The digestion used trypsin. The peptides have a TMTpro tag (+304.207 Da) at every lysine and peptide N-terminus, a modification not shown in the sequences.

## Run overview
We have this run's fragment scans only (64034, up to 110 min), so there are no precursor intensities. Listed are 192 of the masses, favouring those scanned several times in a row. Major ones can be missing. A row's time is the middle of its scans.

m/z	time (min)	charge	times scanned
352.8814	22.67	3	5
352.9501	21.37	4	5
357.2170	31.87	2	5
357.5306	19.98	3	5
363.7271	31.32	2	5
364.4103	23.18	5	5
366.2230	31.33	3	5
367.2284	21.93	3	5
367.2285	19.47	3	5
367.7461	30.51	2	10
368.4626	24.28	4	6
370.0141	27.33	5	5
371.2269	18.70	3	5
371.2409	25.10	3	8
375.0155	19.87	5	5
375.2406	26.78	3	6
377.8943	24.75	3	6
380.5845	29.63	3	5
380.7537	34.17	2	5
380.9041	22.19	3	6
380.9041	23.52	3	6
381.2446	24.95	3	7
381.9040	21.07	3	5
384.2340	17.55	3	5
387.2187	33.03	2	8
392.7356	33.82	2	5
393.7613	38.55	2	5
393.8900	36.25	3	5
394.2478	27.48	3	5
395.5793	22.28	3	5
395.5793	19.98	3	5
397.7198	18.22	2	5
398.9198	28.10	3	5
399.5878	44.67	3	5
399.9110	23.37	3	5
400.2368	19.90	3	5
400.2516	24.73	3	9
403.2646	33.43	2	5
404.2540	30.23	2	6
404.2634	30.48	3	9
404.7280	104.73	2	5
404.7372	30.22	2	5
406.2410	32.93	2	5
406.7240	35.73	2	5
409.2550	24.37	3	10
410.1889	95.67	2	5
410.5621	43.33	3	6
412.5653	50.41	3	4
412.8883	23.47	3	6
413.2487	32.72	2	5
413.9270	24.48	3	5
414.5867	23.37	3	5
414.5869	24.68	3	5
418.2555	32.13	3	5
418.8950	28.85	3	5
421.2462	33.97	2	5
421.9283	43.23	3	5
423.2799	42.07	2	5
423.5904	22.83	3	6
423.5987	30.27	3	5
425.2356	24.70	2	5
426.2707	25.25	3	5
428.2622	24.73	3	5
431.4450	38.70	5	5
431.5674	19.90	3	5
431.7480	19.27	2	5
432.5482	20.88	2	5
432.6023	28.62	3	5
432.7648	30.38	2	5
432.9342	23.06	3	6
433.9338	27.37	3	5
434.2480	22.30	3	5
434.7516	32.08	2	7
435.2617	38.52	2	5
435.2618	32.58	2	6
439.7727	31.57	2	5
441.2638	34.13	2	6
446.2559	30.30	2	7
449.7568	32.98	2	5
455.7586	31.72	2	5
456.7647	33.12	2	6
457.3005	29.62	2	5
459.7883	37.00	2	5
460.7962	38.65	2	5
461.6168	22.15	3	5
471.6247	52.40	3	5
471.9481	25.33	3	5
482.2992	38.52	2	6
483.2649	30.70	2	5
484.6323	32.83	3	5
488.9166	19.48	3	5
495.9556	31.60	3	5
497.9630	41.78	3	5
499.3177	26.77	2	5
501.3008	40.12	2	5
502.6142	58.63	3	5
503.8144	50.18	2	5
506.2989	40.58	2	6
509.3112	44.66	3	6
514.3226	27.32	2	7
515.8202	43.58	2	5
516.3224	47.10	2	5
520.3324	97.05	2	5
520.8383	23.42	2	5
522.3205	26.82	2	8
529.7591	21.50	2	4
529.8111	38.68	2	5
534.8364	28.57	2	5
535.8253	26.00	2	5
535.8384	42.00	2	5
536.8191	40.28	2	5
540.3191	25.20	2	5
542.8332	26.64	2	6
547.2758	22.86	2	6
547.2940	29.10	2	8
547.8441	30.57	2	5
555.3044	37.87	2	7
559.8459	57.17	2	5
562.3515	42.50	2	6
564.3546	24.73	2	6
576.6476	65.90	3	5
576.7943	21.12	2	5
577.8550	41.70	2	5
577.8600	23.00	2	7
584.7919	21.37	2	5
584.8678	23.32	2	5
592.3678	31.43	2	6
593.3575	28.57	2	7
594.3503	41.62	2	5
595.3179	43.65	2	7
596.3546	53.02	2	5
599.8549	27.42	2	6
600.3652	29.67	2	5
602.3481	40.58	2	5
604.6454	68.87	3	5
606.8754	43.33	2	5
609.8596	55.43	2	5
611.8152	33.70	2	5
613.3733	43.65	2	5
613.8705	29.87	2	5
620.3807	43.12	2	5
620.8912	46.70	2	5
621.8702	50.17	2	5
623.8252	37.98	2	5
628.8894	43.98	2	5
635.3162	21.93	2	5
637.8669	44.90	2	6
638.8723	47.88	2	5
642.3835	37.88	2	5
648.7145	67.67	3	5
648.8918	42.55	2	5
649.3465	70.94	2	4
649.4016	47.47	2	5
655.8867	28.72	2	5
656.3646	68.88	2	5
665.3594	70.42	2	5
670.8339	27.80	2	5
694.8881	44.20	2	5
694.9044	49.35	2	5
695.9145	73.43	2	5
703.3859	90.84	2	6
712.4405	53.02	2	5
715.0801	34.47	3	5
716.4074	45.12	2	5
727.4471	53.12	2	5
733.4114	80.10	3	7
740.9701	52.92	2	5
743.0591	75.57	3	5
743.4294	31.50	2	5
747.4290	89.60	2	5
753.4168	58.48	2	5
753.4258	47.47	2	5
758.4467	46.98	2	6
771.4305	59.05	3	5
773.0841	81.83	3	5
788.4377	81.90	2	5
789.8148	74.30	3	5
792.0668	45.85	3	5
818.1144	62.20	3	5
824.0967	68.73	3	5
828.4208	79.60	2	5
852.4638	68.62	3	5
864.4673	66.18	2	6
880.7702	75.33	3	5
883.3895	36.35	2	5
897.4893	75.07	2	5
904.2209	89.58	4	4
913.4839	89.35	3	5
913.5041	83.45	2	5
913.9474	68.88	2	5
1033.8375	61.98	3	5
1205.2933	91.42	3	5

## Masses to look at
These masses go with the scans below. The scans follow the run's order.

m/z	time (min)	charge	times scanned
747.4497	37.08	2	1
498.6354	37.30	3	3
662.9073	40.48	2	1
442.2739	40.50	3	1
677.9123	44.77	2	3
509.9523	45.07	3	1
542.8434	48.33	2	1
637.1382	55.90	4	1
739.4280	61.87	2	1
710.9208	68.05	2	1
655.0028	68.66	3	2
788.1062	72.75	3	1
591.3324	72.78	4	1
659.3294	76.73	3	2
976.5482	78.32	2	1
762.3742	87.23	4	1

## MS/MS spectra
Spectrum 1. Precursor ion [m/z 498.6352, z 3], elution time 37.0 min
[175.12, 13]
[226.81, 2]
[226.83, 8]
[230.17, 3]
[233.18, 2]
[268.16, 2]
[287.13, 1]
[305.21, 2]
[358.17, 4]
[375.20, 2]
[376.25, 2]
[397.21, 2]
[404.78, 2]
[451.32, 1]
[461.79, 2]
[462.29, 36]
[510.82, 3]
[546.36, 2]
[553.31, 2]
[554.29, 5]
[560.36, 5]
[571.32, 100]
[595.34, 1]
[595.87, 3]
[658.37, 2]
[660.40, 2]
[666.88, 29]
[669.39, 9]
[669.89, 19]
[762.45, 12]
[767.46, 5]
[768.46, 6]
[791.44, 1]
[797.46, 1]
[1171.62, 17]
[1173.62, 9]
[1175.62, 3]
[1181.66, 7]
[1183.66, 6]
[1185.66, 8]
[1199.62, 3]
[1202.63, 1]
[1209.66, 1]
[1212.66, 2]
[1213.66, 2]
Peaks accounted for: 175.12 (y1); 268.16 (PVA internal); 287.13 (y2-NH3); 305.21 (tag ion); 358.17 (y3-NH3); 375.20 (y3); 376.25 (b1); 397.21 (PVAE internal); 404.78 (b2++); 462.29 (b3++); 510.82 (b4++); 553.31 (y5-H2O); 554.29 (y5-NH3); 560.36 (b5++); 571.32 (y5); 595.87 (b6++); 660.40 (b7++)
Peptide matches:
1. AKDPVAER (confidence 0.99)

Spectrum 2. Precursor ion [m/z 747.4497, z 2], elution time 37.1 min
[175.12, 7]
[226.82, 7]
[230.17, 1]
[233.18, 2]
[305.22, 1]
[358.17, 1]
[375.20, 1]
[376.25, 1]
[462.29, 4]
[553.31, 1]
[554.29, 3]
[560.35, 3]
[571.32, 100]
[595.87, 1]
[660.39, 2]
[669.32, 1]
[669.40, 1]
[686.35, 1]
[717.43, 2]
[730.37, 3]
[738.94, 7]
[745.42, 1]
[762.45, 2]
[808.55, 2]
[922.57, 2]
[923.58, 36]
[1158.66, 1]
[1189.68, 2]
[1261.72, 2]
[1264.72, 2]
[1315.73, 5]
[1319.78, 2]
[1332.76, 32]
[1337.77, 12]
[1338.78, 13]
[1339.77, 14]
Same neutral mass as scan 1, at another charge and at about the same time. The peaks in common include that scan's b1, b5++, b6++, b7++, y1, y3 and y5.
Peaks accounted for: 175.12 (y1); 305.22 (tag ion); 358.17 (y3-NH3); 375.20 (y3); 376.25 (b1); 553.31 (y5-H2O); 554.29 (y5-NH3); 560.35 (b5++); 571.32 (y5); 595.87 (b6++); 660.39 (b7++); 669.32 (y6-NH3); 686.35 (y6); 738.94 (p-NH3++); 808.55 (b2); 923.58 (b3); 1319.78 (b7)
Peptide matches:
1. AKDPVAER (confidence 0.99)

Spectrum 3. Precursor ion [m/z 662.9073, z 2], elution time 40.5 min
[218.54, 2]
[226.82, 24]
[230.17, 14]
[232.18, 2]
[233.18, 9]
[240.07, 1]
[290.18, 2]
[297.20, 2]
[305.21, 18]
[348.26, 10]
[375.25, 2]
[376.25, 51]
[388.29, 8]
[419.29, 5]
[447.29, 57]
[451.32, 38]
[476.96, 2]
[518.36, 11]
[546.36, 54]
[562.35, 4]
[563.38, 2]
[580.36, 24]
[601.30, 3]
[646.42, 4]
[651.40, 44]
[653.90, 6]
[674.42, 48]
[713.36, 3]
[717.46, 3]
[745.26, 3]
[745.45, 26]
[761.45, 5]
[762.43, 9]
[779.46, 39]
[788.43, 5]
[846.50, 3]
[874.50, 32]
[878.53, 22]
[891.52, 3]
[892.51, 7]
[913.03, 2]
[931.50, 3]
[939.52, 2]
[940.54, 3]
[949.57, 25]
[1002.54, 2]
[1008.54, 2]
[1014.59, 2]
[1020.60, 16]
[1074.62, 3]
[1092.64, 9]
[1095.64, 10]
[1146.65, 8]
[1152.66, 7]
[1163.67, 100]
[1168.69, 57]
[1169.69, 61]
Peaks accounted for: 305.21 (tag ion); 348.26 (a1); 376.25 (b1); 419.29 (a2); 447.29 (b2); 451.32 (y1); 518.36 (a3); 546.36 (b3); 562.35 (y2-H2O); 580.36 (y2); 646.42 (a4); 651.40 (y3); 653.90 (p-H2O++); 674.42 (b4); 717.46 (a5); 745.45 (b5); 761.45 (y4-H2O); 762.43 (y4-NH3); 779.46 (y4); 846.50 (a6); 874.50 (b6); 878.53 (y5); 949.57 (y6)
Peptide matches:
1. AAVQAEK (confidence 0.99)

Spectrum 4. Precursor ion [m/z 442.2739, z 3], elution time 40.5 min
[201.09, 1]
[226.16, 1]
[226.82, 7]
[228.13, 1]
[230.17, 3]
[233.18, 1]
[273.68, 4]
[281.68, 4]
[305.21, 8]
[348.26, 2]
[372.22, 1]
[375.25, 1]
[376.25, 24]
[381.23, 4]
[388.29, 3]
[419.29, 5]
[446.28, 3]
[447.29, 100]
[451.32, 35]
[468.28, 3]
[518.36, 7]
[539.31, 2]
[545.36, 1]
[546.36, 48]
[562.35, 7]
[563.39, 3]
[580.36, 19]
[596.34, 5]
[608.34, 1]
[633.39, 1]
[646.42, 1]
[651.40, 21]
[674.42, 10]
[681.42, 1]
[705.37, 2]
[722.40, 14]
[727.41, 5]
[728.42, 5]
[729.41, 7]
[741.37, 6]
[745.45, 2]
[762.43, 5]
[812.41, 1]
The same neutral mass as scan 3, in a different charge state and at about the same time. Shared peaks include that scan's b1, b2, b3, b4, b5, y1, y2 and y3.
Peaks accounted for: 201.09 (AE internal); 226.16 (y1++); 228.13 (VQ internal); 281.68 (y2-H2O++); 305.21 (tag ion); 348.26 (a1); 376.25 (b1); 381.23 (y4-H2O++); 419.29 (a2); 447.29 (b2); 451.32 (y1); 518.36 (a3); 546.36 (b3); 562.35 (y2-H2O); 580.36 (y2); 633.39 (y3-H2O); 646.42 (a4); 651.40 (y3); 674.42 (b4); 745.45 (b5); 762.43 (y4-NH3)
Peptide matches:
1. AAVQAEK (confidence 0.99)

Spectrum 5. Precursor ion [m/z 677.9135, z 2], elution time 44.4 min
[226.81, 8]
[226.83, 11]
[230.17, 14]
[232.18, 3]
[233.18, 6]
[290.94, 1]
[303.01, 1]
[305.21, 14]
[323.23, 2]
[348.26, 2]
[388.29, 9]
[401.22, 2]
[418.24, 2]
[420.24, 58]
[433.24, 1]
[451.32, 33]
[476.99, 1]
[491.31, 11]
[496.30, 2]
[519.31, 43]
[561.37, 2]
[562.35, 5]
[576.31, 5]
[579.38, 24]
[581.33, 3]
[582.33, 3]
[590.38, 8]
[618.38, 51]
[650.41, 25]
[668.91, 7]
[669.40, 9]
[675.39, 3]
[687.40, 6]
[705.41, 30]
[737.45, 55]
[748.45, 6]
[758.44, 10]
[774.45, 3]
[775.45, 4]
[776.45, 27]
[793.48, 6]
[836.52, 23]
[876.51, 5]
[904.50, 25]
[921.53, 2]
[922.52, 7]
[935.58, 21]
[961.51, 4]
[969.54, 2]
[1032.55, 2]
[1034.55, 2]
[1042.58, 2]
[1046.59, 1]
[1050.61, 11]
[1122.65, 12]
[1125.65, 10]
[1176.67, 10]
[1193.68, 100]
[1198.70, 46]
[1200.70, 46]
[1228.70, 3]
Peaks accounted for: 305.21 (tag ion); 420.24 (b1); 451.32 (y1); 491.31 (a2); 519.31 (b2); 561.37 (y2-H2O); 562.35 (y2-NH3); 579.38 (y2); 590.38 (a3); 618.38 (b3); 650.41 (y3); 668.91 (p-H2O++); 669.40 (p-NH3++); 687.40 (b4-H2O); 705.41 (b4); 737.45 (y4); 748.45 (a5); 758.44 (b5-H2O); 776.45 (b5); 836.52 (y5); 876.51 (a6); 904.50 (b6); 935.58 (y6)
Peptide matches:
1. DVVSAQK (confidence 0.99)

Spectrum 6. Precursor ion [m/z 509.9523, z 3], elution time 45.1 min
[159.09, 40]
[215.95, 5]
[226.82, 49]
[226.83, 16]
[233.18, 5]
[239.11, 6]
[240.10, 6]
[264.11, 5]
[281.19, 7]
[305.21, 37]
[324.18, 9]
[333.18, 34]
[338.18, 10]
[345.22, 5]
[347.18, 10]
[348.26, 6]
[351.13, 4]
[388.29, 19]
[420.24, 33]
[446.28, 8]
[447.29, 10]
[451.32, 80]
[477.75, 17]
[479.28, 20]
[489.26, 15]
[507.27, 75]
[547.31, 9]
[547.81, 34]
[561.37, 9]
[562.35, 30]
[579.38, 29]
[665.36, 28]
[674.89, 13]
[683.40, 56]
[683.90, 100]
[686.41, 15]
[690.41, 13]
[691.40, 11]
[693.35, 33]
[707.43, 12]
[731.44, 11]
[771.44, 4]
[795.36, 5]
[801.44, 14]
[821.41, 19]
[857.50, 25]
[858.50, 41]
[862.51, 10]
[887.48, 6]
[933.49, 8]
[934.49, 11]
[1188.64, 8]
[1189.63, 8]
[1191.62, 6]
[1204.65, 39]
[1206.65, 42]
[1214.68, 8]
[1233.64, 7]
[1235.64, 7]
Peaks accounted for: 159.09 (W immonium); 305.21 (tag ion); 420.24 (b1); 451.32 (y1); 479.28 (a2); 489.26 (b2-H2O); 507.27 (b2); 561.37 (y2-H2O); 562.35 (y2-NH3); 579.38 (y2); 665.36 (a3); 690.41 (y3-NH3); 693.35 (b3); 707.43 (y3); 821.41 (b4)
Peptide matches:
1. DSWQQQK (confidence 0.99)

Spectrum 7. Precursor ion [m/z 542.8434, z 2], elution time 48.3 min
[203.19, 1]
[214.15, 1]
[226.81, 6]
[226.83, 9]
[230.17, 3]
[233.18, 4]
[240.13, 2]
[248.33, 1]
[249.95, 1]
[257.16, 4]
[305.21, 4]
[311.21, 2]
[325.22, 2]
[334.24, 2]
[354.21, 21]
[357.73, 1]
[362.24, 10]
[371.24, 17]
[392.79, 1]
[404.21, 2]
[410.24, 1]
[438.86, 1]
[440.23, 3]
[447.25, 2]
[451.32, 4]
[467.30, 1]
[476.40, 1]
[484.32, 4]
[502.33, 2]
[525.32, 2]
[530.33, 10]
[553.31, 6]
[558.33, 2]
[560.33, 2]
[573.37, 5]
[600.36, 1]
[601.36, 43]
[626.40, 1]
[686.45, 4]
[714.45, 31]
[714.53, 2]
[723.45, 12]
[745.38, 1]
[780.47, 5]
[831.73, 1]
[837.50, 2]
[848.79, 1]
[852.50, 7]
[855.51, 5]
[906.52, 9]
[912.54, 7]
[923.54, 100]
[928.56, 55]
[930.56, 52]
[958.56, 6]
Peaks accounted for: 240.13 (PAA internal); 257.16 (y2-NH3); 305.21 (tag ion); 334.24 (a1); 354.21 (y3-NH3); 362.24 (b1); 371.24 (y3); 467.30 (y4-NH3); 484.32 (y4); 502.33 (a3); 530.33 (b3); 573.37 (a4); 601.36 (b4); 626.40 (y6); 686.45 (a5); 714.45 (b5); 723.45 (y7)
Peptide matches:
1. GPAAIPVR (confidence 0.99)

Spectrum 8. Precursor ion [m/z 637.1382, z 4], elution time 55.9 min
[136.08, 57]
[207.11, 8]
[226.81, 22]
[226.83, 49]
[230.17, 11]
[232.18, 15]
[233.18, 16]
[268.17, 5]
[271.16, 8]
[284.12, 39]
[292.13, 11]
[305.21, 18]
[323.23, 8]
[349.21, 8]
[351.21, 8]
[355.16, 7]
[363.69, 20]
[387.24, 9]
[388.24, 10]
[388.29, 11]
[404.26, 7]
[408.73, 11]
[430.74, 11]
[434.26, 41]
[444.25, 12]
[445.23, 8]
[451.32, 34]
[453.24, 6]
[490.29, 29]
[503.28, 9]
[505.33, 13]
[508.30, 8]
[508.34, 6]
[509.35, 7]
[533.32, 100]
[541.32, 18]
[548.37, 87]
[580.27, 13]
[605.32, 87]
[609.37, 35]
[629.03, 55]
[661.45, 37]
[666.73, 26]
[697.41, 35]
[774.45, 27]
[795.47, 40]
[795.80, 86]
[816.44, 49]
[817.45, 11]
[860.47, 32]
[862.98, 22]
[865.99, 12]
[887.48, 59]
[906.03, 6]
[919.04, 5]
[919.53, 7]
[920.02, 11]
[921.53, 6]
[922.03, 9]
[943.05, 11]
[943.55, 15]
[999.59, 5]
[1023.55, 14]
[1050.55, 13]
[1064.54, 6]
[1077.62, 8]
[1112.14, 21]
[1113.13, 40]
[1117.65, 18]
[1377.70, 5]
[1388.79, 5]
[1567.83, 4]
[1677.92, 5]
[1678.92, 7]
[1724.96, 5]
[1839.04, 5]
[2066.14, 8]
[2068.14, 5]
Peaks accounted for: 305.21 (tag ion); 434.26 (b1); 451.32 (y1); 548.37 (y2); 629.03 (b8+++); 661.45 (y3); 666.73 (b9+++); 943.05 (b8++); 943.55 (b8++ isotope); 999.59 (b9++)
Peptide matches:
1. ENEKDLKDIPK (confidence 0.30)

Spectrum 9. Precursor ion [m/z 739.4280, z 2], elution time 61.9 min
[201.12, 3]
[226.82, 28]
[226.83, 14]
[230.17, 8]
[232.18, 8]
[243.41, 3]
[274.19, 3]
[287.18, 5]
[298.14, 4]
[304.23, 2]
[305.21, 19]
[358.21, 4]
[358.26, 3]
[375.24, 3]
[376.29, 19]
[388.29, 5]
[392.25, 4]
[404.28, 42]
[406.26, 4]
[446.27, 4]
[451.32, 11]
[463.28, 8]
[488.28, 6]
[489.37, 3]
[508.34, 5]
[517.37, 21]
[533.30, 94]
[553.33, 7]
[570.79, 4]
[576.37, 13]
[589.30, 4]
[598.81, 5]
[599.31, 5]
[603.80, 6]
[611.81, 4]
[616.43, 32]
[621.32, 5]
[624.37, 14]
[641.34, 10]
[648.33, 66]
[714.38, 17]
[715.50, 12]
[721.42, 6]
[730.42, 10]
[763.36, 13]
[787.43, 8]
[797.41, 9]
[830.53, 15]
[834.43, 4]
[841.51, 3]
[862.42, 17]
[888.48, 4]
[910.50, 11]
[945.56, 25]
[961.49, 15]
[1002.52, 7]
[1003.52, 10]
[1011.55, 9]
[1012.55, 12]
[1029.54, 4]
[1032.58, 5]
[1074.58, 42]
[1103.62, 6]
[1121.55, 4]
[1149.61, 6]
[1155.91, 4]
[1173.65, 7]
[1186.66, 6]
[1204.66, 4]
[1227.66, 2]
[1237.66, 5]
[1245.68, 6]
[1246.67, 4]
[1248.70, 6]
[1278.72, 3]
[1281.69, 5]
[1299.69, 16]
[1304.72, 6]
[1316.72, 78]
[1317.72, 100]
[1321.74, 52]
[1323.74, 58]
Peaks accounted for: 201.12 (TV internal); 274.19 (y2); 305.21 (tag ion); 358.21 (y3-NH3); 375.24 (y3); 376.29 (a1); 404.28 (b1); 446.27 (y4); 489.37 (a2); 517.37 (b2); 533.30 (y5); 616.43 (b3); 648.33 (y6); 715.50 (b4); 730.42 (p-H2O++); 763.36 (y7); 830.53 (b5); 862.42 (y8); 945.56 (b6); 961.49 (y9); 1032.58 (b7); 1074.58 (y10); 1103.62 (b8); 1186.66 (b9-H2O); 1204.66 (b9)
Peptide matches:
1. VLVVDDSATVR (confidence 0.99)

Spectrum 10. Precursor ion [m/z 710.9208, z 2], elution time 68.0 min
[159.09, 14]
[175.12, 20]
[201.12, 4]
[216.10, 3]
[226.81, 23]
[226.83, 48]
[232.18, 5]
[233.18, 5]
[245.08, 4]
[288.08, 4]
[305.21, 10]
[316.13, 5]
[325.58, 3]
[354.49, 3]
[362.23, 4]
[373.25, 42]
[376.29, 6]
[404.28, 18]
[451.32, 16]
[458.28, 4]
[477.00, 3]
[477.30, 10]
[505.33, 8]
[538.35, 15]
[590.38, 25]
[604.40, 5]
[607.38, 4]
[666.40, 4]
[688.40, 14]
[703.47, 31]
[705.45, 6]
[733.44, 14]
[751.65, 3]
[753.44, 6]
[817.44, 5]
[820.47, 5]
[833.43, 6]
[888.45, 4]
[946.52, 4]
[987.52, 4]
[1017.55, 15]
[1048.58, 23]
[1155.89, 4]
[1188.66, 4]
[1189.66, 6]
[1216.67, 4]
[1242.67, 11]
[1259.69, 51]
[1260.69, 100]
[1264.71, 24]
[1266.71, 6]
Peaks accounted for: 175.12 (y1); 305.21 (tag ion); 373.25 (y3); 376.29 (a1); 404.28 (b1); 505.33 (b2); 604.40 (b3); 688.40 (y6); 733.44 (b4); 817.44 (y7); 820.47 (b5); 1017.55 (y9); 1048.58 (b7)
Peptide matches:
1. VTVQ(deam)SLDVVR (confidence 0.99)

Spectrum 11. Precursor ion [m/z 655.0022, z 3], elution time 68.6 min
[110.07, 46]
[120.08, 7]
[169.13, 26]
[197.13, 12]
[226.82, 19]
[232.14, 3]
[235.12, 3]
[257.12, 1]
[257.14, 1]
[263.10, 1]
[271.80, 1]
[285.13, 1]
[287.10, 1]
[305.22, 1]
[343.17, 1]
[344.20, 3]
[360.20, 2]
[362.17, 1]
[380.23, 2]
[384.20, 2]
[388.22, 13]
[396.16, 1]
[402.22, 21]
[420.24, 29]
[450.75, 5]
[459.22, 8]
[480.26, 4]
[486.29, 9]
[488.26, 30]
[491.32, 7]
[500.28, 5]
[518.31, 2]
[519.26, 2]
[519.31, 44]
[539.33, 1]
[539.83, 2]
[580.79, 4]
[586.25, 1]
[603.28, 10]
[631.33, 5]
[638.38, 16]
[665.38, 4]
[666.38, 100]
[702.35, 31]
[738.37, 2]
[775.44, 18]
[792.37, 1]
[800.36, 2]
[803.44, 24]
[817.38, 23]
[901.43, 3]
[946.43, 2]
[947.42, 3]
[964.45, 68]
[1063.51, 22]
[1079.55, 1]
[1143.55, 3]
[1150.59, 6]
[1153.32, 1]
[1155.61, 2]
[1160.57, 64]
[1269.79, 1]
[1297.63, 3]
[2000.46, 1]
Peaks accounted for: 110.07 (H immonium); 120.08 (F immonium); 169.13 (PV-CO internal); 197.13 (PV internal); 232.14 (y2); 235.12 (HP internal); 257.12 (QQ internal); 257.14 (FH-CO internal); 263.10 (FD internal); 285.13 (FH internal); 305.22 (tag ion); 343.17 (y3-NH3); 344.20 (PVF internal); 360.20 (y3); 362.17 (VFD internal); 384.20 (VFH internal); 402.22 (b4++); 420.24 (b1); 450.75 (b5++); 459.22 (PVFD internal); 488.26 (y4); 491.32 (a2); 500.28 (b6++); 519.31 (b2); 580.79 (y10++); 586.25 (y5-NH3); 603.28 (y5); 631.33 (b8++); 638.38 (a3); 666.38 (b3); 702.35 (y6); 738.37 (b10++); 775.44 (a4); 800.36 (y7-NH3); 803.44 (b4); 817.38 (y7); 946.43 (y8-H2O); 947.42 (y8-NH3); 964.45 (y8); 1063.51 (y9); 1143.55 (y10-NH3); 1160.57 (y10); 1297.63 (y11)
Peptide matches:
1. DVFHPVFDVDQQGR (confidence 0.99)

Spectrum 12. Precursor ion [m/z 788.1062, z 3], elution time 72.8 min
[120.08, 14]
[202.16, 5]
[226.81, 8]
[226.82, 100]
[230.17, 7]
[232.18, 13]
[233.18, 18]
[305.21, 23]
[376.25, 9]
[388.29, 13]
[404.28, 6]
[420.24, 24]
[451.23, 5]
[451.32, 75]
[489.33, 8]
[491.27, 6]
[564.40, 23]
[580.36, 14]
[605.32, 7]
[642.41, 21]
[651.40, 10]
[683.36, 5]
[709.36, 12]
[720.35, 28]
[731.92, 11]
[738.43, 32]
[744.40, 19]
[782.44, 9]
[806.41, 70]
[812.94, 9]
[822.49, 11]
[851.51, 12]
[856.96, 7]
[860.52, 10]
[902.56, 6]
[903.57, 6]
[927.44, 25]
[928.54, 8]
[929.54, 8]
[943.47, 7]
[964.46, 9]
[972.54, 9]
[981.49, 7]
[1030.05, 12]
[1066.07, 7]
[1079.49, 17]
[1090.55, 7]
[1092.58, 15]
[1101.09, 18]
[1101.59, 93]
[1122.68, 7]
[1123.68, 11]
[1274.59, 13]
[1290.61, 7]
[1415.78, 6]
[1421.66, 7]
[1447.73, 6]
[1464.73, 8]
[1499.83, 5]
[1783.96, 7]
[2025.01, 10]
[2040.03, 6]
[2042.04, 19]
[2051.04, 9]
Peaks accounted for: 305.21 (tag ion); 420.24 (b1); 451.32 (y1); 491.27 (b2); 580.36 (y2); 605.32 (b3); 642.41 (y6++); 651.40 (y3); 720.35 (b4); 738.43 (y4); 812.94 (b9++); 851.51 (y5); 964.46 (b6); 1079.49 (b7)
Peptide matches:
1. DANDMLDKLSAEK (confidence 0.99)

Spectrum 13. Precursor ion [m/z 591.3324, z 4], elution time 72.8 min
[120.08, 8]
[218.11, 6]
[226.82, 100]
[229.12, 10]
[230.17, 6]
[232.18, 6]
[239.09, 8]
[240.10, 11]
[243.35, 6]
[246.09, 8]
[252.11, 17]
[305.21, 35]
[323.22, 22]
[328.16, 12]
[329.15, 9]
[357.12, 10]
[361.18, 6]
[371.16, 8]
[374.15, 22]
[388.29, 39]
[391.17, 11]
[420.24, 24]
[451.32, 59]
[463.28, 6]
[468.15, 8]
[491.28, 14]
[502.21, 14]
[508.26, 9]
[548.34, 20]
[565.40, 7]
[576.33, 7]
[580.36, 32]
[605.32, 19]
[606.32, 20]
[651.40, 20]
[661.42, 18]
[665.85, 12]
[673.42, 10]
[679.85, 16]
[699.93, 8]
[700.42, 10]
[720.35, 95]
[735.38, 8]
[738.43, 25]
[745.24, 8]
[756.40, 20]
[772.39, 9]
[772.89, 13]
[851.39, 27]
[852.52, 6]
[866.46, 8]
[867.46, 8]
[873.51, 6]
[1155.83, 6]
The same neutral mass as scan 12, in a different charge state and at about the same time. Recurring here: scan 12's b1, b2, b3, b4, y1, y2, y3 and y4.
Peaks accounted for: 305.21 (tag ion); 420.24 (b1); 451.32 (y1); 463.28 (a2); 491.28 (b2); 580.36 (y2); 605.32 (b3); 651.40 (y3); 661.42 (LDK internal); 699.93 (y7++); 700.42 (y7++ isotope); 720.35 (b4); 738.43 (y4); 756.40 (b8++); 851.39 (b5)
Peptide matches:
1. DANDMLDKLSAEK (confidence 0.99)

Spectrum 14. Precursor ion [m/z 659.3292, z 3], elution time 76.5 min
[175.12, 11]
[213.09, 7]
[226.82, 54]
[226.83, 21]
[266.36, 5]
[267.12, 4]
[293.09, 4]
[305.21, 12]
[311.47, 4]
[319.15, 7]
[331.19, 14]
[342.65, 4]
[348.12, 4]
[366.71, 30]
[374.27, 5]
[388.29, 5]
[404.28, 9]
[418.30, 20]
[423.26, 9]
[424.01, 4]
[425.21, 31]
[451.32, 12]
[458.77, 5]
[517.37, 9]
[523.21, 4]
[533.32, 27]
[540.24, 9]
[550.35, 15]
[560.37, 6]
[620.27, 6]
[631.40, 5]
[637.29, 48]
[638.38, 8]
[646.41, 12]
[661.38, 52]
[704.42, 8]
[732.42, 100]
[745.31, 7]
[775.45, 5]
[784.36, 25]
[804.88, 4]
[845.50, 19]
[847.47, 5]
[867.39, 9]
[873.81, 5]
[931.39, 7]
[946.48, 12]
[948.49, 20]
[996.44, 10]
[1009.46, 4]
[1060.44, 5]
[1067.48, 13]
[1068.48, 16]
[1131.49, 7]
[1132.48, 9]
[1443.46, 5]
Peaks accounted for: 175.12 (y1); 213.09 (PD internal); 305.21 (tag ion); 319.15 (y5++); 348.12 (AEM(ox) internal); 418.30 (b1); 425.21 (y3); 523.21 (y4-NH3); 533.32 (b2); 540.24 (y4); 620.27 (y5-NH3); 637.29 (y5); 661.38 (b3); 704.42 (a4); 732.42 (b4); 784.36 (y6); 845.50 (b5); 867.39 (y7-CH4SO); 931.39 (y7); 996.44 (y8-CH4SO); 1060.44 (y8); 1067.48 (y9-CH4SO); 1068.48 (y9-CH4SO isotope)
Peptide matches:
1. LDQALAEM(ox)FPDYSR (confidence 0.99)

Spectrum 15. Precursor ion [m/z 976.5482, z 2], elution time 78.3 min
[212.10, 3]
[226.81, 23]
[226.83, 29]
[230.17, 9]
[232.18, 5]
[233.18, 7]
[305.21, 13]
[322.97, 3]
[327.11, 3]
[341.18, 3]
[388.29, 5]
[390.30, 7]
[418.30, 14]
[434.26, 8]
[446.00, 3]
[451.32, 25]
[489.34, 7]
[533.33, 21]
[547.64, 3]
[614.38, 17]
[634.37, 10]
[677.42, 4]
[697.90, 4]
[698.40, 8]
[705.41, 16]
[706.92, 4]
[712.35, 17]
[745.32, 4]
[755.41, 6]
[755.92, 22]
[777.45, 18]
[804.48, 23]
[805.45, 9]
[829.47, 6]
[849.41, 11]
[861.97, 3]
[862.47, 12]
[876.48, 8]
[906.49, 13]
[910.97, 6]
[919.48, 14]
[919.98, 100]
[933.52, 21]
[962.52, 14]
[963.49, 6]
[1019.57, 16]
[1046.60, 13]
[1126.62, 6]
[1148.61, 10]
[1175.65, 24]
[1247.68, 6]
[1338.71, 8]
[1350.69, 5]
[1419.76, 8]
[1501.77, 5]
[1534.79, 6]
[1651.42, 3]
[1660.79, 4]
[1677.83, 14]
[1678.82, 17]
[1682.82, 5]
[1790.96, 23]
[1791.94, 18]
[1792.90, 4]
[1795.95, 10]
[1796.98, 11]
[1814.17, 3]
Peaks accounted for: 305.21 (tag ion); 390.30 (a1); 418.30 (b1); 451.32 (y1); 533.33 (b2); 614.38 (y2); 634.37 (b3); 677.42 (a4); 705.41 (b4); 777.45 (y3); 804.48 (b5); 906.49 (y4); 933.52 (b6); 1019.57 (y5); 1046.60 (b7); 1148.61 (y6); 1175.65 (b8); 1247.68 (y7); 1338.71 (b9); 1419.76 (y9); 1501.77 (b10); 1534.79 (y10)
Peptide matches:
1. IDTAVELEYYK (confidence 0.99)

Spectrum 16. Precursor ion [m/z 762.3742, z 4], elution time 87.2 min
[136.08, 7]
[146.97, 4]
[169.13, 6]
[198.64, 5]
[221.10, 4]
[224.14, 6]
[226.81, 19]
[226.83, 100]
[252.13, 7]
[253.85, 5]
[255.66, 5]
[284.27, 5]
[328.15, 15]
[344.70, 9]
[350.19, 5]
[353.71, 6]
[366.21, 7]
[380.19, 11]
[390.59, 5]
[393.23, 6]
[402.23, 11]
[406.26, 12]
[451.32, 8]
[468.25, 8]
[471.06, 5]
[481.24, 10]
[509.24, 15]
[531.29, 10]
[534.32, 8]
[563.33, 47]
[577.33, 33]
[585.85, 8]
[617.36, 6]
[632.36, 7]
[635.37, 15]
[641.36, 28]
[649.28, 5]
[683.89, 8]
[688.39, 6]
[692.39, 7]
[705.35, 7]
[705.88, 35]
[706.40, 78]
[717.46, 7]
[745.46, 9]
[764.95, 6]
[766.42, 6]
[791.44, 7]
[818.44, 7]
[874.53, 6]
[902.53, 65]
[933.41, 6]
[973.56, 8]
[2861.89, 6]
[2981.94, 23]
Peaks accounted for: none
Peptide matches: unidentified

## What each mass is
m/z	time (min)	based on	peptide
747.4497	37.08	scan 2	AKDPVAER
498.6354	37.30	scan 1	AKDPVAER
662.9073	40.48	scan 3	AAVQAEK
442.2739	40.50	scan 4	AAVQAEK
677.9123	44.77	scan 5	DVVSAQK
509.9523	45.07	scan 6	DSWQQQK
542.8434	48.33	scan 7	GPAAIPVR
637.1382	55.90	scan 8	ENEKDLKDIPK (only a guess)
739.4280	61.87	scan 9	VLVVDDSATVR
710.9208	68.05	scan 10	VTVQ(deam)SLDVVR
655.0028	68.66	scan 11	DVFHPVFDVDQQGR
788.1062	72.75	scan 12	DANDMLDKLSAEK
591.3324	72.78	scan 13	DANDMLDKLSAEK
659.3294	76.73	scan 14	LDQALAEM(ox)FPDYSR
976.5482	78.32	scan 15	IDTAVELEYYK
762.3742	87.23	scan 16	unlabelled